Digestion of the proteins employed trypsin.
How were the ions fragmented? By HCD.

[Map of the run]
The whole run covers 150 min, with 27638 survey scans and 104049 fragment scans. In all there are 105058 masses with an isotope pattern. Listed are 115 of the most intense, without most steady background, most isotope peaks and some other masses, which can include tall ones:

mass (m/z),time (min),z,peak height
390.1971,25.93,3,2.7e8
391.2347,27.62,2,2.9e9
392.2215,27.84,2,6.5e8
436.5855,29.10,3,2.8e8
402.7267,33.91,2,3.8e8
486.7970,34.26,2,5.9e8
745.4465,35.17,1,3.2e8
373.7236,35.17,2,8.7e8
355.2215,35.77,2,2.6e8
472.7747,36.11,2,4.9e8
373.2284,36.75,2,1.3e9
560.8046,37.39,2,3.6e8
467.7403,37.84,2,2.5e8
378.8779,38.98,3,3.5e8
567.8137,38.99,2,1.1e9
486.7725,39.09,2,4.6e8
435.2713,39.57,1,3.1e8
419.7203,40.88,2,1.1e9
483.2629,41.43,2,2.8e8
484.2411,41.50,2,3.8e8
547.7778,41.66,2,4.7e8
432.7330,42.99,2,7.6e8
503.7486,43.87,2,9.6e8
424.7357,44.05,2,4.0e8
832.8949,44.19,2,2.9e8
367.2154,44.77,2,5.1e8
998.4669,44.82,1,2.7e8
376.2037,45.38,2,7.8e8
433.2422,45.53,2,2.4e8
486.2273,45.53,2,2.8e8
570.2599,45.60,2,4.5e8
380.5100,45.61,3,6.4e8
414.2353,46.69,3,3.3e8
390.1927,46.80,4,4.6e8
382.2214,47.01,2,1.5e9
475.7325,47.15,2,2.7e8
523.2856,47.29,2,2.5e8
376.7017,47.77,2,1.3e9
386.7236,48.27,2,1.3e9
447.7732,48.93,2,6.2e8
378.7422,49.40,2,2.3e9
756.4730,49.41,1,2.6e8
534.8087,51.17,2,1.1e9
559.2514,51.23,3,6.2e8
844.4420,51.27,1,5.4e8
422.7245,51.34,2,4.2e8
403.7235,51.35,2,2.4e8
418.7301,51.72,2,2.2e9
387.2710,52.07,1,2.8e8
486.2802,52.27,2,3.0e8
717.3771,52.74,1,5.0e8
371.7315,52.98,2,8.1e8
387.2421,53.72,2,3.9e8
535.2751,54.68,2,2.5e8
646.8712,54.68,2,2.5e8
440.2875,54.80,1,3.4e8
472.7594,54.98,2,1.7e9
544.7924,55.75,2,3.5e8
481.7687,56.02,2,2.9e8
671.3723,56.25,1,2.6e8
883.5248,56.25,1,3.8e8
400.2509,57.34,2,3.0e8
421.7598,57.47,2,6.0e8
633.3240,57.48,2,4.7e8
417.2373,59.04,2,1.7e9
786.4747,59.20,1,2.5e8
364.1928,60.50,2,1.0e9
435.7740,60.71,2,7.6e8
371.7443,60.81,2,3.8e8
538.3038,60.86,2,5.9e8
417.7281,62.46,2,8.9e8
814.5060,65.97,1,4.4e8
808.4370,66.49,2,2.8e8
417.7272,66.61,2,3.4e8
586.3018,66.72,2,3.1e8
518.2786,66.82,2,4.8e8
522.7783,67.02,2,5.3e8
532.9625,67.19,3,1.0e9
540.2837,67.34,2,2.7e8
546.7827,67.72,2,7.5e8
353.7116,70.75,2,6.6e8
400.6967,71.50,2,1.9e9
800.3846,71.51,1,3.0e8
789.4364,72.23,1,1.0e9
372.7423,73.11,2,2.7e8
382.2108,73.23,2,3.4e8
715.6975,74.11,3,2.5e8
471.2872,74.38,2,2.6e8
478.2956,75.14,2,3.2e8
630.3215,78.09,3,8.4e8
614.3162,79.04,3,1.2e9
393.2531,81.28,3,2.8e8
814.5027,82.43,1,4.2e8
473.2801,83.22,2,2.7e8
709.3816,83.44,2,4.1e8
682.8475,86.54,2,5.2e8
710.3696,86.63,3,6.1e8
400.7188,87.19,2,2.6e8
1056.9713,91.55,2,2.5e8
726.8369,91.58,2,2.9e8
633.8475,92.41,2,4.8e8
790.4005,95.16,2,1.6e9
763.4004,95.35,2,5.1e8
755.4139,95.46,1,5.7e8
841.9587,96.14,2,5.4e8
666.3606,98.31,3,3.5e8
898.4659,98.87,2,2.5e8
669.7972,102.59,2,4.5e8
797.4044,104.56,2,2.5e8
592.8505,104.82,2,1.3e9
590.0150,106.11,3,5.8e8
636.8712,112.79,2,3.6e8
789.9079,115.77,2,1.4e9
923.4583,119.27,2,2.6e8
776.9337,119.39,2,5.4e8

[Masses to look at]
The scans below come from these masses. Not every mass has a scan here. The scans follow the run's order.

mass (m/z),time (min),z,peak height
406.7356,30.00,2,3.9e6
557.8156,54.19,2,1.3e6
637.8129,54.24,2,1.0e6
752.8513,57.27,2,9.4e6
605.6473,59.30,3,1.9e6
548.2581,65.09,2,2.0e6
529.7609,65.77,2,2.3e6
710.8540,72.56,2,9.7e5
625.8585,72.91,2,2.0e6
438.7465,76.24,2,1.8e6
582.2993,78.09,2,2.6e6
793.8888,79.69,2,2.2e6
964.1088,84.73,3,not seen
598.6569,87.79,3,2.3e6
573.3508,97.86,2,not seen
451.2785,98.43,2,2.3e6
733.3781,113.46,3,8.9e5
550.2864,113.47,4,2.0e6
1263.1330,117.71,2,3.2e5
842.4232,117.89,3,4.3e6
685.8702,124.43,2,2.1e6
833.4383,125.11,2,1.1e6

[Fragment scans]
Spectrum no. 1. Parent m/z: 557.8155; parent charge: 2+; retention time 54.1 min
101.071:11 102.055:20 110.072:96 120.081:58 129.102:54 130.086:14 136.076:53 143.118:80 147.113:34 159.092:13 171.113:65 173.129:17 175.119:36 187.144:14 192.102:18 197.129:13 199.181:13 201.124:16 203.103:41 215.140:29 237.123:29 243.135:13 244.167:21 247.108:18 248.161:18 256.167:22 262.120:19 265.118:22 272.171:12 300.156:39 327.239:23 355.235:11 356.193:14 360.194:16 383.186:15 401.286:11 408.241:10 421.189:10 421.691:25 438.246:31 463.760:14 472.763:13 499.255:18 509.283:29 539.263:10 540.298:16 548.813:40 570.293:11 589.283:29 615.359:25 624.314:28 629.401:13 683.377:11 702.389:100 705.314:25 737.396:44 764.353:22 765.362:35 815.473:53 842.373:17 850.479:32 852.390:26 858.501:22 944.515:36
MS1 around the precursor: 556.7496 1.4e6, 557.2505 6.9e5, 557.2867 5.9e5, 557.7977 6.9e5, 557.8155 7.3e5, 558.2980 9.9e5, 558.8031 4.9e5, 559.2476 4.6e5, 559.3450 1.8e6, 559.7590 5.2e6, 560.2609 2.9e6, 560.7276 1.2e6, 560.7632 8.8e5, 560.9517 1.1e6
Candidate peptides:
1. GLELSSQRPK, 0.99
Annotation: 101.071 imm(Q), 102.055 imm(E), 129.102 y_1-H2O, 130.086 y_1-NH3, 143.118 a_2, 147.113 y_1, 171.113 b_2, 244.167 y_2, 300.156 b_3, 408.241 y_7²⁺, 463.760 y_8-H2O²⁺, 472.763 y_8²⁺, 548.813 precursor-H2O²⁺, 615.359 y_5, 702.389 y_6, 815.473 y_7, 944.515 y_8

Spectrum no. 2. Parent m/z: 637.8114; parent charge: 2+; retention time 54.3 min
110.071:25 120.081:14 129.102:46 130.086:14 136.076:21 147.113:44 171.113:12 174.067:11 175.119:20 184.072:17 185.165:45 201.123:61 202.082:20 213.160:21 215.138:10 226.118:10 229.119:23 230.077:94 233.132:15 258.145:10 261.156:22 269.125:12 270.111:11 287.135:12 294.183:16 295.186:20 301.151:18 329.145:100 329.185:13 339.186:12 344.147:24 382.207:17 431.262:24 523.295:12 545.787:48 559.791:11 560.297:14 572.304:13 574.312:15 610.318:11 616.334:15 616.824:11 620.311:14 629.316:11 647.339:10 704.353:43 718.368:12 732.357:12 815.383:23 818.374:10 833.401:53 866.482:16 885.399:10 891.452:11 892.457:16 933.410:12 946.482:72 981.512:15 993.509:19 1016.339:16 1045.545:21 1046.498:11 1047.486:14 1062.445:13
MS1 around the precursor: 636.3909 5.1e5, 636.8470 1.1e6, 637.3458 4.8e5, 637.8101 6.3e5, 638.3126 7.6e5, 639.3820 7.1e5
Candidate peptides:
1. NDVIEGSEGLNK, 0.99
Annotation: 129.102 y_1-H2O, 130.086 y_1-NH3, 147.113 y_1, 171.113 int GL, 185.165 int VI-CO, 202.082 a_2, 213.160 int VI, 230.077 b_2, 261.156 y_2, 301.151 a_3, 329.145 b_3, 431.262 y_4, 560.297 y_5, 629.316 y_6-H2O, 647.339 y_6, 704.353 y_7, 815.383 y_8-H2O, 833.401 y_8, 946.482 y_9, 1045.545 y_10

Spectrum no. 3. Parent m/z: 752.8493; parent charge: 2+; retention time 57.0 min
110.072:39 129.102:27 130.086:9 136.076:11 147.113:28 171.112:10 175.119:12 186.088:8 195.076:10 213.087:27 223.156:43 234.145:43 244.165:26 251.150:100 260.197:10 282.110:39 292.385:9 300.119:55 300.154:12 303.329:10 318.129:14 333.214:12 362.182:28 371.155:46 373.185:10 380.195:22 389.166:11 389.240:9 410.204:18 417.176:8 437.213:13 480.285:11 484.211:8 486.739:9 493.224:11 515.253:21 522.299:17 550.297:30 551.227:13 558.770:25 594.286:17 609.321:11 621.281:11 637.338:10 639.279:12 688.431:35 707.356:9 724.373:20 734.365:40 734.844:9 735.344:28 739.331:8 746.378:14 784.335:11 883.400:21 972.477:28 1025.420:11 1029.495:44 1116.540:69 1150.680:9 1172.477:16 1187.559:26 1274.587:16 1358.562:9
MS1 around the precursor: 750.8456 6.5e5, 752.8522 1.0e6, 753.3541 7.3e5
Candidate peptides:
1. [Acetyl]-STSASGPEHEFVSK, 0.99
Annotation: 110.072 imm(H), 129.102 y_1-H2O, 130.086 y_1-NH3, 147.113 y_1, 213.087 b_2-H2O, 234.145 y_2, 300.119 b_3-H2O, 318.129 b_3, 333.214 y_3, 371.155 b_4-H2O, 389.166 b_4, 480.285 y_4, 486.739 y_8²⁺, 515.253 y_9²⁺, 558.770 y_10²⁺, 594.286 y_11²⁺, 609.321 y_5, 746.378 y_6, 972.477 y_8, 1025.420 b_10, 1029.495 y_9, 1116.540 y_10, 1172.477 b_11, 1187.559 y_11, 1274.587 y_12, 1358.562 b_13

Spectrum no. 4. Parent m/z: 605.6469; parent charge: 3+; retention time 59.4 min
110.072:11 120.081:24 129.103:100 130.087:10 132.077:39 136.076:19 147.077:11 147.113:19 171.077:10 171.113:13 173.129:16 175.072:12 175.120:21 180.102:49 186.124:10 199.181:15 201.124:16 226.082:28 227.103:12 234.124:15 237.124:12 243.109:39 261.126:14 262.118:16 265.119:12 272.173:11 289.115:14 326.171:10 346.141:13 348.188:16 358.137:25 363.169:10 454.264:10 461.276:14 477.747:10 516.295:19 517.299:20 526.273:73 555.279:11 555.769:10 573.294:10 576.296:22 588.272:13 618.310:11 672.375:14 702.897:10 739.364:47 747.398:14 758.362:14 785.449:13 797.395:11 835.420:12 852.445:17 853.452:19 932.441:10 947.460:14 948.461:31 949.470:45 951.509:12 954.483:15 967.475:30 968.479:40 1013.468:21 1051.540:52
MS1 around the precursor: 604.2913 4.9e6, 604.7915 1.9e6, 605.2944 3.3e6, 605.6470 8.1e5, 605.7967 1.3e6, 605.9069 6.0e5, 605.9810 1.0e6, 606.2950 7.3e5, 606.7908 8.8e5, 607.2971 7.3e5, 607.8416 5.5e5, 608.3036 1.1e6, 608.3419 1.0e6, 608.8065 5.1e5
Candidate peptides:
1. SSNVTFKPPVTHDMVR, 0.90
Annotation: 110.072 imm(H), 120.081 imm(F), 147.077 a_2, 175.072 b_2, 175.120 y_1, 289.115 b_3, 477.747 y_8²⁺, 526.273 y_9²⁺, 758.362 y_6, 954.483 y_8, 1051.540 y_9

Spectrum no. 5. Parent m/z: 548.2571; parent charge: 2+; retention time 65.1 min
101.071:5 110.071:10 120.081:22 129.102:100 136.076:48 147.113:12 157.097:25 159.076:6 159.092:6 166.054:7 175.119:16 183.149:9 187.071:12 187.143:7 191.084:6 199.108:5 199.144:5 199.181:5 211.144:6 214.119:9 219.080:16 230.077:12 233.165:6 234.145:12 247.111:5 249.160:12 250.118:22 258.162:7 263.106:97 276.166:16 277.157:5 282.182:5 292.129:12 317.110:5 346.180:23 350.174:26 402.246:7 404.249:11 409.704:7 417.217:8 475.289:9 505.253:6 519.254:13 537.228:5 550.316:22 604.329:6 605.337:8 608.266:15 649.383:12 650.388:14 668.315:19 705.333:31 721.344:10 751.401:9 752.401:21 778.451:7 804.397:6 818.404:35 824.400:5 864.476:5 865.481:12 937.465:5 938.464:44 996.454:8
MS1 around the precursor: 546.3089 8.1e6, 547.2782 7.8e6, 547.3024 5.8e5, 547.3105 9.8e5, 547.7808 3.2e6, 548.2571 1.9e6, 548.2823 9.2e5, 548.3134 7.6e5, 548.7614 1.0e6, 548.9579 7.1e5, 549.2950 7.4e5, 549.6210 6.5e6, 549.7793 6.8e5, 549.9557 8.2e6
Candidate peptides:
1. NYPLAMAC[Carbamidomethyl]R, 0.90
Annotation: 136.076 imm(Y), 175.119 y_1, 250.118 a_2, 409.704 y_7²⁺, 537.228 y_4, 608.266 y_5, 721.344 y_6, 818.404 y_7

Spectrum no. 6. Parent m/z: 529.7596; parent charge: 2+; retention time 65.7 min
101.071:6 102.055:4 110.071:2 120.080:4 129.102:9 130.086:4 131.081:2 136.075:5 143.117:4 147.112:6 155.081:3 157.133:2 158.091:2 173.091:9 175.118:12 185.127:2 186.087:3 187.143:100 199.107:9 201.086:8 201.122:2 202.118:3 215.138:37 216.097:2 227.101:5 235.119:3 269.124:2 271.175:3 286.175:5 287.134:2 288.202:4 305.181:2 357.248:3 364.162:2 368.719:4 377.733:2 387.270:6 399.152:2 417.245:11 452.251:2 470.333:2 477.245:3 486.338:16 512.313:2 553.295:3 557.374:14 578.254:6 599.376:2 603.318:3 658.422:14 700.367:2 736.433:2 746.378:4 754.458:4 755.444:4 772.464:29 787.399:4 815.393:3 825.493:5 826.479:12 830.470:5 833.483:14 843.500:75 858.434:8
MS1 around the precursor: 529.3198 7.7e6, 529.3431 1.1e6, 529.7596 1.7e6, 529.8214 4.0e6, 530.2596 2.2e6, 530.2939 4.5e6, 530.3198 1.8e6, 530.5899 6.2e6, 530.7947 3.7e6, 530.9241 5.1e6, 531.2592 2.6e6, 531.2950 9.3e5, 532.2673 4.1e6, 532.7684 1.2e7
Candidate peptides:
1. AEASFTFGTK, 0.90
Annotation: 102.055 imm(E), 120.080 imm(F), 129.102 y_1-H2O, 130.086 y_1-NH3, 147.112 y_1, 173.091 a_2, 201.086 b_2, 305.181 y_3, 452.251 y_4, 553.295 y_5, 700.367 y_6, 787.399 y_7, 858.434 y_8

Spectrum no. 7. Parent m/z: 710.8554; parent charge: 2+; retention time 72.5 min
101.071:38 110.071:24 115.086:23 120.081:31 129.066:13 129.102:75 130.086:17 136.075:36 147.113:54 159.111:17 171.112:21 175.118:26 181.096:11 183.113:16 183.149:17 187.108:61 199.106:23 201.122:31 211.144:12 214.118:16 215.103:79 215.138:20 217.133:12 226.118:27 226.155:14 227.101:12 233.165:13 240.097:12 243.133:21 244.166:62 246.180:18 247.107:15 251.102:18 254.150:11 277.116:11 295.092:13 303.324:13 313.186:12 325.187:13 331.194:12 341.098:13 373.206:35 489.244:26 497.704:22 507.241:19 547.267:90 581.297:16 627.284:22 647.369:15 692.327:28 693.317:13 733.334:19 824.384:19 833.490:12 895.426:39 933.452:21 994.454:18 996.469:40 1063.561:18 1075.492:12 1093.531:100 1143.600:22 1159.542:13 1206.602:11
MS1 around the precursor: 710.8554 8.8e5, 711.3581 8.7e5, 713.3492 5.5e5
Candidate peptides:
1. DVLPTANTNNFSK, 0.99
Annotation: 120.081 imm(F), 129.102 y_1-H2O, 130.086 y_1-NH3, 147.113 y_1, 187.108 a_2, 215.103 b_2, 547.267 y_10²⁺, 692.327 y_6-H2O, 693.317 y_6-NH3, 824.384 y_7, 895.426 y_8, 996.469 y_9, 1093.531 y_10, 1206.602 y_11

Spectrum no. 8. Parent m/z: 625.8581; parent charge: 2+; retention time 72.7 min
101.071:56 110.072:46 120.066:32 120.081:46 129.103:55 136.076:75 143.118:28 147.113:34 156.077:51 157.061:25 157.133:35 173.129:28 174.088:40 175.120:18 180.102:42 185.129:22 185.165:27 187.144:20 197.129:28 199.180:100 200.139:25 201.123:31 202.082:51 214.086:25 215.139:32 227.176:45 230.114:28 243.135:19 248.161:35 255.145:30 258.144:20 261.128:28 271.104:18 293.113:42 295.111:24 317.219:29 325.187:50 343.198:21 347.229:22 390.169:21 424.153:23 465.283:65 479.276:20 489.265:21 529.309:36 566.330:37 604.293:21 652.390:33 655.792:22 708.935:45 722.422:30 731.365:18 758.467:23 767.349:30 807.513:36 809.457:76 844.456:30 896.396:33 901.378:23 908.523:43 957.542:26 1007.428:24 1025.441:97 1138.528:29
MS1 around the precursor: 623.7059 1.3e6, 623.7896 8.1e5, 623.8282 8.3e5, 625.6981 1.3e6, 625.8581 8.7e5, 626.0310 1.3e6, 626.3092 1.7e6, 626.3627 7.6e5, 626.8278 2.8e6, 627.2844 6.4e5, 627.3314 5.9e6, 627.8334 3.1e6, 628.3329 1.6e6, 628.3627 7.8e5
Candidate peptides:
1. ITQVSGVTPIVH, 0.99
Annotation: 101.071 imm(Q), 110.072 imm(H), 156.077 y_1, 187.144 a_2, 197.129 b_2-H2O, 215.139 b_2, 255.145 y_2, 258.144 int GVT, 325.187 b_3-H2O, 343.198 b_3, 465.283 y_4, 566.330 y_5, 722.422 y_7, 809.457 y_8, 908.523 y_9

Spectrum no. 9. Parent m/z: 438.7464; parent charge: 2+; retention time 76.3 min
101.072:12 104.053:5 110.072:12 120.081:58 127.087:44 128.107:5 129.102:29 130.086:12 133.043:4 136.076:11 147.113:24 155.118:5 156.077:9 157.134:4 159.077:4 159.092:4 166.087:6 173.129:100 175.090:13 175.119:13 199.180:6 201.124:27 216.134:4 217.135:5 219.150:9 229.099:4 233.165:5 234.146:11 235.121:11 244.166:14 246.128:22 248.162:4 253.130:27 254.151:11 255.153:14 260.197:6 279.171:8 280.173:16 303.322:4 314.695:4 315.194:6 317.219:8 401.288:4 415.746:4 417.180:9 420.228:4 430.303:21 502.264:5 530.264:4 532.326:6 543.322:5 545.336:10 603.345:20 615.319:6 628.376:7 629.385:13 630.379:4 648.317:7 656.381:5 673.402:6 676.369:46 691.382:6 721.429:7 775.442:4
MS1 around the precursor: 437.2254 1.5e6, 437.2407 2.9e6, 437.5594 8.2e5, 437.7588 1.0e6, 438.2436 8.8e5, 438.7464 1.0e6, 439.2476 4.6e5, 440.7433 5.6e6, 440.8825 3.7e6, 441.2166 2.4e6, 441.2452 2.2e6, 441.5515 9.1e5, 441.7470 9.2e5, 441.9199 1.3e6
Candidate peptides:
1. TVMDLGLK, 0.99
Annotation: 104.053 imm(M), 129.102 y_1-H2O, 130.086 y_1-NH3, 147.113 y_1, 173.129 a_2, 201.124 b_2, 260.197 y_2, 317.219 y_3, 417.180 int MDLG, 430.303 y_4, 545.336 y_5, 676.369 y_6, 775.442 y_7

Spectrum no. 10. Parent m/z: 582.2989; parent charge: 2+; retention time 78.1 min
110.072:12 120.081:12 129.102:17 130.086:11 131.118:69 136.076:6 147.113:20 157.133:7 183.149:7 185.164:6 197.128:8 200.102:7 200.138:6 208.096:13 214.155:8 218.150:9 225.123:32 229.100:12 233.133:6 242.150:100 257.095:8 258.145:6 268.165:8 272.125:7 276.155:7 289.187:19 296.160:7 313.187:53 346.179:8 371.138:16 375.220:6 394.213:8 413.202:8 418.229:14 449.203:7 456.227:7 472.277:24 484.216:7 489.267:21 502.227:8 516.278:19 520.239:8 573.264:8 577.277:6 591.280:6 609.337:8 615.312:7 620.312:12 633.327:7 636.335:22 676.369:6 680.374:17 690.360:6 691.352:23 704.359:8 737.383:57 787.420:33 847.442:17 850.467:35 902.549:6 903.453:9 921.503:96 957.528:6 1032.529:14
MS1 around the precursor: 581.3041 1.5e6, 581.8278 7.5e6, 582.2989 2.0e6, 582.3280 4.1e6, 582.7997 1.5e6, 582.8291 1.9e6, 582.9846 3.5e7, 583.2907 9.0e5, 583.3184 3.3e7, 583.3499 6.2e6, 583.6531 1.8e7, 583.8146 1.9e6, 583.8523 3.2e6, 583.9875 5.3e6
Candidate peptides:
1. C[Pyro-carbamidomethyl]LNIAHPVEK, 0.40
Annotation: 110.072 imm(H), 129.102 y_1-H2O, 130.086 y_1-NH3, 147.113 y_1, 229.100 a_2, 257.095 b_2, 258.145 y_2-H2O, 276.155 y_2, 371.138 b_3, 375.220 y_3, 456.227 a_4, 472.277 y_4, 484.216 b_4, 609.337 y_5, 680.374 y_6

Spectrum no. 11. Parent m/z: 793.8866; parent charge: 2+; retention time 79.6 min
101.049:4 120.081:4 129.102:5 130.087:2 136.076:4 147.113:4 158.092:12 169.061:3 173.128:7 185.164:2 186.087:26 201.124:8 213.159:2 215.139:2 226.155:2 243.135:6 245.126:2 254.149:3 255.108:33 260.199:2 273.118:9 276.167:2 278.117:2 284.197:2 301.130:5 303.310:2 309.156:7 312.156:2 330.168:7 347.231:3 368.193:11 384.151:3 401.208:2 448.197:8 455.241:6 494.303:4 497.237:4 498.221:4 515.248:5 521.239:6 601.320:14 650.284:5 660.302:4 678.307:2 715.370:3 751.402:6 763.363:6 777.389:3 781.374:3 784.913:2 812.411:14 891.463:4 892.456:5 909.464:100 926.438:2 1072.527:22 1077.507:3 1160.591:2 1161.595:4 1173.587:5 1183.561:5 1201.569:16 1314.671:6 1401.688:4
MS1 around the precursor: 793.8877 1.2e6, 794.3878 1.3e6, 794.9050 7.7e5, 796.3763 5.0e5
Candidate peptides:
1. NASIEYPPNPDELK, 0.99
Annotation: 129.102 y_1-H2O, 130.087 y_1-NH3, 136.076 imm(Y), 147.113 y_1, 158.092 a_2, 169.061 b_2-NH3, 173.128 int SI-CO, 186.087 b_2, 201.124 int SI, 215.139 int IE-CO, 243.135 int IE, 245.126 a_3, 255.108 b_3-H2O, 260.199 y_2, 273.118 b_3, 309.156 int PPN, 312.156 int SIE-H2O, 330.168 int SIE, 368.193 b_4-H2O, 455.241 y_8²⁺, 497.237 b_5-H2O, 498.221 b_5-NH3, 515.248 b_5, 601.320 y_5, 660.302 b_6-H2O, 678.307 b_6, 715.370 y_6, 812.411 y_7, 891.463 y_8-H2O, 909.464 y_8, 1072.527 y_9, 1183.561 y_10-H2O, 1201.569 y_10, 1314.671 y_11, 1401.688 y_12

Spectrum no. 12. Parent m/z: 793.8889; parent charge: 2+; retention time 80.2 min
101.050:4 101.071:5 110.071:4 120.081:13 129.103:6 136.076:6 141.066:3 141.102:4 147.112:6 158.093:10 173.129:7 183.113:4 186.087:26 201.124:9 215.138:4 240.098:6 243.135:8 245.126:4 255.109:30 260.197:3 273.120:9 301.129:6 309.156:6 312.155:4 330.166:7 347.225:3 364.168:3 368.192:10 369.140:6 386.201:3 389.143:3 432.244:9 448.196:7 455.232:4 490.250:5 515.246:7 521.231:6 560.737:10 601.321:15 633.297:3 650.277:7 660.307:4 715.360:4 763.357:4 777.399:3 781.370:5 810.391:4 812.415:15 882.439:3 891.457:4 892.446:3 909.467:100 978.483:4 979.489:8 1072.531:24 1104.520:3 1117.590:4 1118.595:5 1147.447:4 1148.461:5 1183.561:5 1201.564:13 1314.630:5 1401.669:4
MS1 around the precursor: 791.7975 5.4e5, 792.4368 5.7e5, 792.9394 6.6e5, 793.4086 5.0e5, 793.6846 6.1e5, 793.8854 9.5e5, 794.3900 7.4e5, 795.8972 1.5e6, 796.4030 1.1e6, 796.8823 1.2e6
Same precursor as scan 11. Recurring here: scan 11's y_2, y_5, y_6, y_7, y_8, y_8²⁺, y_9 and y_10.
Candidate peptides:
1. NASIEYPPNPDELK, 0.99
Annotation: 129.103 y_1-H2O, 136.076 imm(Y), 147.112 y_1, 158.093 a_2, 173.129 int SI-CO, 183.113 int SI-H2O, 186.087 b_2, 201.124 int SI, 215.138 int IE-CO, 243.135 int IE, 245.126 a_3, 255.109 b_3-H2O, 260.197 y_2, 273.120 b_3, 309.156 int PPN, 312.155 int SIE-H2O, 330.166 int SIE, 368.192 b_4-H2O, 386.201 b_4, 455.232 y_8²⁺, 515.246 b_5, 521.231 int PPNPD, 601.321 y_5, 650.277 int PPNPDE, 660.307 b_6-H2O, 715.360 y_6, 812.415 y_7, 891.457 y_8-H2O, 892.446 y_8-NH3, 909.467 y_8, 1072.531 y_9, 1183.561 y_10-H2O, 1201.564 y_10

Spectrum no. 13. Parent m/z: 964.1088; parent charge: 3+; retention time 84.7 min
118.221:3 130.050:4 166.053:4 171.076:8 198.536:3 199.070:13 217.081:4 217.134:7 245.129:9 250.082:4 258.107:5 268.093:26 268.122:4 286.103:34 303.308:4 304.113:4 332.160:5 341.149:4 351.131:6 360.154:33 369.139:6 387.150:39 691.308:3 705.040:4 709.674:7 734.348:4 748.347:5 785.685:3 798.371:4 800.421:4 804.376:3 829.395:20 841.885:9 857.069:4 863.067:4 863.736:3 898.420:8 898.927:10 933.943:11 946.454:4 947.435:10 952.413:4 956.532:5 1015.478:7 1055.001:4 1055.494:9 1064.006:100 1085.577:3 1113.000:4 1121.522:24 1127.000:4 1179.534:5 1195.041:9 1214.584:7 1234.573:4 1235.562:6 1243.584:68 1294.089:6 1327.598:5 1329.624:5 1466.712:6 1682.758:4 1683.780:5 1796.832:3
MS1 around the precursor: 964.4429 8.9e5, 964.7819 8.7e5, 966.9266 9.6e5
Candidate peptides:
1. [Acetyl]-SSSTPFDPYALSEHDEERPQNVQSK, 0.99
Annotation: 130.050 b_1, 199.070 b_2-H2O, 217.081 b_2, 217.134 int PF-CO, 245.129 int PF, 286.103 b_3-H2O, 304.113 b_3, 332.160 int PYA, 360.154 int PFD, 387.150 b_4-H2O, 691.308 int PFDPYA, 798.371 y_13²⁺, 800.421 y_7, 841.885 y_14²⁺, 863.067 y_22³⁺, 898.420 y_15²⁺, 898.927 y_15²⁺ M+1, 933.943 y_16²⁺, 956.532 y_8, 1015.478 y_17²⁺, 1055.001 y_18-H2O²⁺, 1055.494 y_18-NH3²⁺, 1064.006 y_18²⁺, 1085.577 y_9, 1113.000 y_19-NH3²⁺, 1121.522 y_19²⁺, 1195.041 y_20²⁺, 1234.573 y_21-H2O²⁺, 1243.584 y_21²⁺, 1294.089 y_22²⁺, 1329.624 y_11, 1466.712 y_12, 1682.758 y_14

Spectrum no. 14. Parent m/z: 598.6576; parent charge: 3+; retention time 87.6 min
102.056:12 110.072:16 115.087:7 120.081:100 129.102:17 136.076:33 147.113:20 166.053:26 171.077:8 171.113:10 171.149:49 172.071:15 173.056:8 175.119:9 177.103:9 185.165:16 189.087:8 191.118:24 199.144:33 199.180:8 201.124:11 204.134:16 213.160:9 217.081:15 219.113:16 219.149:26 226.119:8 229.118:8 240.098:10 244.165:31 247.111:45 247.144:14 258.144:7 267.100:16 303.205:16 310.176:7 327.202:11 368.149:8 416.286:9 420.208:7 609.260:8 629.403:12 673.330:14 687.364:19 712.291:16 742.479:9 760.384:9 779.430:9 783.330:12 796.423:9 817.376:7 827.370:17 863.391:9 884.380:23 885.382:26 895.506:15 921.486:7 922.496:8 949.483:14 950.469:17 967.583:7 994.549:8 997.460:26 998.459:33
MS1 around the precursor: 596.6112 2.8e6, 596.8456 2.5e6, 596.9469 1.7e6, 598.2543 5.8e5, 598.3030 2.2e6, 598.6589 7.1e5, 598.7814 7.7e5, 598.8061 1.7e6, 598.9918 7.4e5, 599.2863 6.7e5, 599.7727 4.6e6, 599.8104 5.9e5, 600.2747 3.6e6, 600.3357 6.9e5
Candidate peptides:
1. FAIDHNEPQLNVIVGK, 0.99
Annotation: 102.056 imm(E), 110.072 imm(H), 120.081 imm(F), 129.102 y_1-H2O, 147.113 y_1, 191.118 a_2, 204.134 y_2, 219.113 b_2, 303.205 y_3, 327.202 int LNV, 416.286 y_4, 629.403 y_6, 742.479 y_7, 779.430 y_14-H2O²⁺, 827.370 b_7, 967.583 y_9

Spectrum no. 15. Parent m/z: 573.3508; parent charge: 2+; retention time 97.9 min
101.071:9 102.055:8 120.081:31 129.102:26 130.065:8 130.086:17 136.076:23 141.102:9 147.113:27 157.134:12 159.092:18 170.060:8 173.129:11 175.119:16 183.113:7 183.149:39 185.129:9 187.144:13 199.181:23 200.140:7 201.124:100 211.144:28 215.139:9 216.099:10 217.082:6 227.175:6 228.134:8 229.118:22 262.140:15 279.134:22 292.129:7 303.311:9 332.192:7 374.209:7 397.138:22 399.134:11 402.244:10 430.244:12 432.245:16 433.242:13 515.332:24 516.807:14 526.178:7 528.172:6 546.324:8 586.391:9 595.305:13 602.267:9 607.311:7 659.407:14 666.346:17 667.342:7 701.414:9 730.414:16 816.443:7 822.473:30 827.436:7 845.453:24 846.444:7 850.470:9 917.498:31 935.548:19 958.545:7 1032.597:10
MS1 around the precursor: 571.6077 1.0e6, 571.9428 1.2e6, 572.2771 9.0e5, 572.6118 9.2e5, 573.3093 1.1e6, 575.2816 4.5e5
Candidate peptides:
1. LPLYLLTNAK, 0.99
Annotation: 129.102 y_1-H2O, 130.086 y_1-NH3, 136.076 imm(Y), 147.113 y_1, 183.149 a_2, 200.140 y_2-H2O, 201.124 y_2-NH3, 211.144 b_2, 332.192 y_3, 374.209 int PLY, 433.242 y_4, 516.807 y_9²⁺, 546.324 y_5, 659.407 y_6, 822.473 y_7, 935.548 y_8, 1032.597 y_9

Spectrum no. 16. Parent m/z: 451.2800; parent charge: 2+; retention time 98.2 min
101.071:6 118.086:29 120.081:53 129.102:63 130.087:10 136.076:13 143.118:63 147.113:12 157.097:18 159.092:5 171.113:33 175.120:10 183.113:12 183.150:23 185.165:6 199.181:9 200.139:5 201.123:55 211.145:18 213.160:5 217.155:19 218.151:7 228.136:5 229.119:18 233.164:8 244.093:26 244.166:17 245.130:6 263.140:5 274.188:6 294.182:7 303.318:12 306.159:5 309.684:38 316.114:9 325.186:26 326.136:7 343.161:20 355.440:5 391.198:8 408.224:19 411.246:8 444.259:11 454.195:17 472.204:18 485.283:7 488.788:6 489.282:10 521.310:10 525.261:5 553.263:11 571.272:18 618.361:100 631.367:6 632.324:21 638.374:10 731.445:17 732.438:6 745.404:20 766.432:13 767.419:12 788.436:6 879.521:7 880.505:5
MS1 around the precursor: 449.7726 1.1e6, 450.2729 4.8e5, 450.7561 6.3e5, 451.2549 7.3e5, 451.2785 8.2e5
Candidate peptides:
1. GLLPLNFK, 0.99
Annotation: 120.081 imm(F), 129.102 y_1-H2O, 130.087 y_1-NH3, 143.118 a_2, 147.113 y_1, 171.113 b_2, 294.182 y_2, 309.684 y_5²⁺, 325.186 int PLN, 391.198 y_3-NH3, 408.224 y_3, 521.310 y_4, 618.361 y_5, 731.445 y_6

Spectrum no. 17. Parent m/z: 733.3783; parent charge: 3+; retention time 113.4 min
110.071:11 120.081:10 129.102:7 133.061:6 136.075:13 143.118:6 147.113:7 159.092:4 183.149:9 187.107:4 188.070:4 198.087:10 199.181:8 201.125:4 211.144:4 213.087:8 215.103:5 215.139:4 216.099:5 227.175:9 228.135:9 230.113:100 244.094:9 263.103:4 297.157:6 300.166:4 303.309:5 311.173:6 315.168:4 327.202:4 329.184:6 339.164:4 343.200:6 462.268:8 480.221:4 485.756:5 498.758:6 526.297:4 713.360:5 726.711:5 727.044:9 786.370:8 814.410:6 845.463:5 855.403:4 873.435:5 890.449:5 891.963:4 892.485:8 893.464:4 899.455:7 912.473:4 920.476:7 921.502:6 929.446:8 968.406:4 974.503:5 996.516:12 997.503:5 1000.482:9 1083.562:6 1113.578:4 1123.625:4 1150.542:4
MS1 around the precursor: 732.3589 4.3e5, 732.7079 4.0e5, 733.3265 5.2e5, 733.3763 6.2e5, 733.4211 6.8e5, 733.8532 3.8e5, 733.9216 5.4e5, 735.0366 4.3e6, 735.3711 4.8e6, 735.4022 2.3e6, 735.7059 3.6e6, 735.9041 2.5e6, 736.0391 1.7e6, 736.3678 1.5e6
Candidate peptides:
1. DGGIGKVDFPVLADTNHSLSR, 0.90
Annotation: 110.071 imm(H), 120.081 imm(F), 300.166 y_5²⁺, 462.268 y_4, 713.360 y_6, 814.410 y_7, 929.446 y_8, 1000.482 y_9, 1113.578 y_10

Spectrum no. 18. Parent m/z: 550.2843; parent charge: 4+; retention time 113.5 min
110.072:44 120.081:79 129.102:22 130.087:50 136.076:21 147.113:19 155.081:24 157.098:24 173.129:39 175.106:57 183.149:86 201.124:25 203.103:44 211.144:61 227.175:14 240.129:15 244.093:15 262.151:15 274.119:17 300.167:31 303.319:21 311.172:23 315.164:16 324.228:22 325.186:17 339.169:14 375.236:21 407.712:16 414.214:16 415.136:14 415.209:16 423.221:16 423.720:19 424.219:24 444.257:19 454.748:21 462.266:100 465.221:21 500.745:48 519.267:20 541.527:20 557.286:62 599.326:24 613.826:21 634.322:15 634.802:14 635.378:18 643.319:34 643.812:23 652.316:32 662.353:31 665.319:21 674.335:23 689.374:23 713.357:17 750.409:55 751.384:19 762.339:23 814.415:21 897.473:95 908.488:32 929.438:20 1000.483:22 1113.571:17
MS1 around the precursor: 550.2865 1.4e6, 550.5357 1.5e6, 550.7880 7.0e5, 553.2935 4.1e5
The same neutral mass as scan 17, at another charge and at about the same time. Recurring here: scan 17's y_4, y_5²⁺, y_7, y_8, y_9 and y_10.
Candidate peptides:
1. DGGIGKVDFPVLADTNHSLSR, 0.90
Annotation: 110.072 imm(H), 120.081 imm(F), 262.151 y_2, 300.167 y_5²⁺, 375.236 y_3, 407.712 y_7²⁺, 444.257 y_4-H2O, 462.266 y_4, 465.221 y_8²⁺, 500.745 y_9²⁺, 557.286 y_10²⁺, 599.326 y_5, 814.415 y_7, 929.438 y_8, 1000.483 y_9, 1113.571 y_10

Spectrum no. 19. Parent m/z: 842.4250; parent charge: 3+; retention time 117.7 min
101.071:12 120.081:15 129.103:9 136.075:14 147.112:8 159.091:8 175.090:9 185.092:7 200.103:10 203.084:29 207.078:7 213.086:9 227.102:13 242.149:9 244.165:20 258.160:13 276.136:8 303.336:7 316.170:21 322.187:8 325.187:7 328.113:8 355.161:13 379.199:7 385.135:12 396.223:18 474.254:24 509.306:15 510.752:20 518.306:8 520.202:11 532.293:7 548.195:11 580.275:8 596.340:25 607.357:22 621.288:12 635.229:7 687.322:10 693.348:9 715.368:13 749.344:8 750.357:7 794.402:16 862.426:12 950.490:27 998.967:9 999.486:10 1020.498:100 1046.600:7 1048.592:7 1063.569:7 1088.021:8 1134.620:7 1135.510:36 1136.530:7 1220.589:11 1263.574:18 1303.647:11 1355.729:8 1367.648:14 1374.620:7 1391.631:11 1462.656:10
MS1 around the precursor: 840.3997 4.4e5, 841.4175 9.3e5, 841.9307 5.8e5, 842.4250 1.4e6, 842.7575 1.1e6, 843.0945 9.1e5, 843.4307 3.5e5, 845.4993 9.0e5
Candidate peptides:
1. NPLALSPEQLAQQDPETLEEFR, 0.99
Annotation: 101.071 imm(Q), 120.081 imm(F), 185.092 int SP, 200.103 int AQ, 213.086 int DP, 227.102 int PE, 242.149 int QL, 322.187 y_2, 325.187 b_3, 355.161 int PEQ, 379.199 b_4-NH3, 396.223 b_4, 509.306 b_5, 510.752 y_8²⁺, 580.275 y_4, 596.340 b_6, 687.322 y_11-H2O²⁺, 693.348 y_5, 794.402 y_6, 950.490 b_9, 1020.498 y_8, 1063.569 b_10, 1134.620 b_11, 1135.510 y_9, 1263.574 y_10, 1374.620 y_11-NH3, 1391.631 y_11, 1462.656 y_12

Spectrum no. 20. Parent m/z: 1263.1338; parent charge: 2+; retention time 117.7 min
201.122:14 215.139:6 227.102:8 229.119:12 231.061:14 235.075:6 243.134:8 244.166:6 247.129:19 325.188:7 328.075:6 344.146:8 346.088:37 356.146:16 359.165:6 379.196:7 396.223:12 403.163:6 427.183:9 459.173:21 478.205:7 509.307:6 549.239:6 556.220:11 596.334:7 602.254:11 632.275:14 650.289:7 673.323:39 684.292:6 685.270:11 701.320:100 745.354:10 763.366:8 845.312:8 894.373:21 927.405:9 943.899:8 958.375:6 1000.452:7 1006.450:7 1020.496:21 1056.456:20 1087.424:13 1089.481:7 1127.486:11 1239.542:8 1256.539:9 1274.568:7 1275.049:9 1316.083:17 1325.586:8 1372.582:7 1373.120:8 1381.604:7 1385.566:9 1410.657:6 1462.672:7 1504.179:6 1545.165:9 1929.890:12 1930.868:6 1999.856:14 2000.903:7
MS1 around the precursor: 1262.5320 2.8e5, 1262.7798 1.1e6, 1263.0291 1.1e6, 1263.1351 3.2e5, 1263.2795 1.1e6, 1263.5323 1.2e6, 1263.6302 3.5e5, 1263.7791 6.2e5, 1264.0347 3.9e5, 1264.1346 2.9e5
Same neutral mass as scan 19, at another charge and at about the same time. Shared peaks include scan 19's b_3, b_4, b_5, b_6, y_8 and y_12.
Candidate peptides:
1. NPLALSPEQLAQQDPETLEEFR, 0.90
Annotation: 325.188 b_3, 379.196 b_4-NH3, 396.223 b_4, 509.307 b_5, 596.334 b_6, 1000.452 y_17-NH3²⁺, 1020.496 y_8, 1462.672 y_12, 1929.890 y_16

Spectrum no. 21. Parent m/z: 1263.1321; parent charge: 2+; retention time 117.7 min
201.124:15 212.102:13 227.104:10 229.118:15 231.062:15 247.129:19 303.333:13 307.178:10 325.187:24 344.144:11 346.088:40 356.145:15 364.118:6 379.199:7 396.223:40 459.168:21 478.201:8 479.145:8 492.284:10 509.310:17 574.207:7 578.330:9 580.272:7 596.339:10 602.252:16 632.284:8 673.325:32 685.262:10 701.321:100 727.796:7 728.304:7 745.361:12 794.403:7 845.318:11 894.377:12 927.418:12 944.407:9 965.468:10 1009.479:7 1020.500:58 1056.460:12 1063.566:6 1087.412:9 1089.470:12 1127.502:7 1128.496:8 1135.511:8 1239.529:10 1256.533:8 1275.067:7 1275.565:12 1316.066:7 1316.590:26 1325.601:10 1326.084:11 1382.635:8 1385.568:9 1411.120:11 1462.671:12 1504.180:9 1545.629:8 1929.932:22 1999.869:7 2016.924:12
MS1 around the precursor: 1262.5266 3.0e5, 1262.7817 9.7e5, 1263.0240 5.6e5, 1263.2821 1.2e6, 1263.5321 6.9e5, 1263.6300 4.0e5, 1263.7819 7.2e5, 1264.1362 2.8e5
Same precursor as scan 20 and at about the same time. Shared peaks include that scan's b_3, b_4, b_5, b_6, y_8 and y_12.
Candidate peptides:
1. NPLALSPEQLAQQDPETLEEFR, 0.90
Annotation: 212.102 b_2, 307.178 b_3-H2O, 325.187 b_3, 379.199 b_4-NH3, 396.223 b_4, 492.284 b_5-NH3, 509.310 b_5, 578.330 b_6-H2O, 580.272 y_4, 596.339 b_6, 794.403 y_6, 965.468 y_16²⁺, 1020.500 y_8, 1063.566 b_10, 1135.511 y_9, 1462.671 y_12, 1929.932 y_16, 2016.924 y_17

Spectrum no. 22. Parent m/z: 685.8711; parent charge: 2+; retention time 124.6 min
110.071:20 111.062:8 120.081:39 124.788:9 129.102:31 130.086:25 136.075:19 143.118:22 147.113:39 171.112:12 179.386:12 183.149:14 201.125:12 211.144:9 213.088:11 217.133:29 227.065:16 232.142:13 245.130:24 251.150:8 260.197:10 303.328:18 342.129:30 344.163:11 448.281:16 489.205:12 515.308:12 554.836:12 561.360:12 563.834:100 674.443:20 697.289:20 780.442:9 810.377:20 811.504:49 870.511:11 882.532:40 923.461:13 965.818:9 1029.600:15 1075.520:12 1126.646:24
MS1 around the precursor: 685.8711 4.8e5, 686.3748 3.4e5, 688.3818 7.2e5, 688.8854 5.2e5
Candidate peptides:
1. [Acetyl]-SDPFAHLLTSLK, 0.99
Annotation: 110.071 imm(H), 120.081 imm(F), 129.102 y_1-H2O, 130.086 y_1-NH3, 147.113 y_1, 201.125 int SL, 213.088 int DP, 217.133 int PF-CO, 227.065 b_2-H2O, 245.130 int PF, 251.150 int HL, 260.197 y_2, 342.129 b_3, 448.281 y_4, 515.308 y_9²⁺, 561.360 y_5, 563.834 y_10²⁺, 674.443 y_6, 697.289 b_6, 810.377 b_7, 811.504 y_7, 882.532 y_8, 923.461 b_8, 1029.600 y_9

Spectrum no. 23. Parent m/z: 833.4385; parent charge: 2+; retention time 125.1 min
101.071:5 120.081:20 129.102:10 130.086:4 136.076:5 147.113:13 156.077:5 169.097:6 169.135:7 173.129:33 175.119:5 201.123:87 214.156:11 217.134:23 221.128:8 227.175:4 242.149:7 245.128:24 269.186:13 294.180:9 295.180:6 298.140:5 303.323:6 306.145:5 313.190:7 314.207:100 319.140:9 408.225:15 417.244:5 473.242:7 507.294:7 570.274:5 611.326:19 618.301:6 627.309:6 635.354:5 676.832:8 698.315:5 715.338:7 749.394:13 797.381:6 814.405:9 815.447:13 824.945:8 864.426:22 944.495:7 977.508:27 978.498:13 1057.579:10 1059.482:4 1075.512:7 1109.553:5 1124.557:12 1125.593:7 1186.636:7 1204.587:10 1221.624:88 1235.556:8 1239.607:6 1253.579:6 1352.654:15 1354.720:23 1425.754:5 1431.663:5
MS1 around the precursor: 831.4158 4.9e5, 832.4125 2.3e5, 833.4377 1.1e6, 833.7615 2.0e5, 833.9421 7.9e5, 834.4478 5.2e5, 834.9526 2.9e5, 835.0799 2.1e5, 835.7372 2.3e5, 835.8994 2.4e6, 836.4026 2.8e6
Candidate peptides:
1. SLIMPFLDNQVNFK, 0.99
Annotation: 101.071 imm(Q), 120.081 imm(F), 129.102 y_1-H2O, 130.086 y_1-NH3, 147.113 y_1, 173.129 a_2, 201.123 b_2, 217.134 int PF-CO, 227.175 int LI, 245.128 int PF, 294.180 y_2, 314.207 b_3, 408.225 y_3, 473.242 int PFLD, 507.294 y_4, 611.326 y_10²⁺, 635.354 y_5, 676.832 y_11²⁺, 715.338 int PFLDNQ, 749.394 y_6, 864.426 y_7, 977.508 y_8, 1124.557 y_9, 1204.587 y_10-NH3, 1221.624 y_10, 1352.654 y_11

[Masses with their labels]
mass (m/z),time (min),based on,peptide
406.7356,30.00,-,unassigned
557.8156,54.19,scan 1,GLELSSQRPK
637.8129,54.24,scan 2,NDVIEGSEGLNK
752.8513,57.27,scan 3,[Acetyl]-STSASGPEHEFVSK
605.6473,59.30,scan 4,SSNVTFKPPVTHDMVR
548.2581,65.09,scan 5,NYPLAMAC[Carbamidomethyl]R
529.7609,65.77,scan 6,AEASFTFGTK
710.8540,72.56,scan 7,DVLPTANTNNFSK
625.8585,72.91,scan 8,ITQVSGVTPIVH
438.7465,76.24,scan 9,TVMDLGLK
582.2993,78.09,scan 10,C[Pyro-carbamidomethyl]LNIAHPVEK (only a guess)
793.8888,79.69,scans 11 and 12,NASIEYPPNPDELK
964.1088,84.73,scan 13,[Acetyl]-SSSTPFDPYALSEHDEERPQNVQSK
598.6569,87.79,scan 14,FAIDHNEPQLNVIVGK
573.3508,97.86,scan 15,LPLYLLTNAK
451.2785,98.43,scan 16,GLLPLNFK
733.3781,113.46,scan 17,DGGIGKVDFPVLADTNHSLSR
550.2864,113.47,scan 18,DGGIGKVDFPVLADTNHSLSR
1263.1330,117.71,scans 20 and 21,NPLALSPEQLAQQDPETLEEFR
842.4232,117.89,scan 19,NPLALSPEQLAQQDPETLEEFR
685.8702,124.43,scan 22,[Acetyl]-SDPFAHLLTSLK
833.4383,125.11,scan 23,SLIMPFLDNQVNFK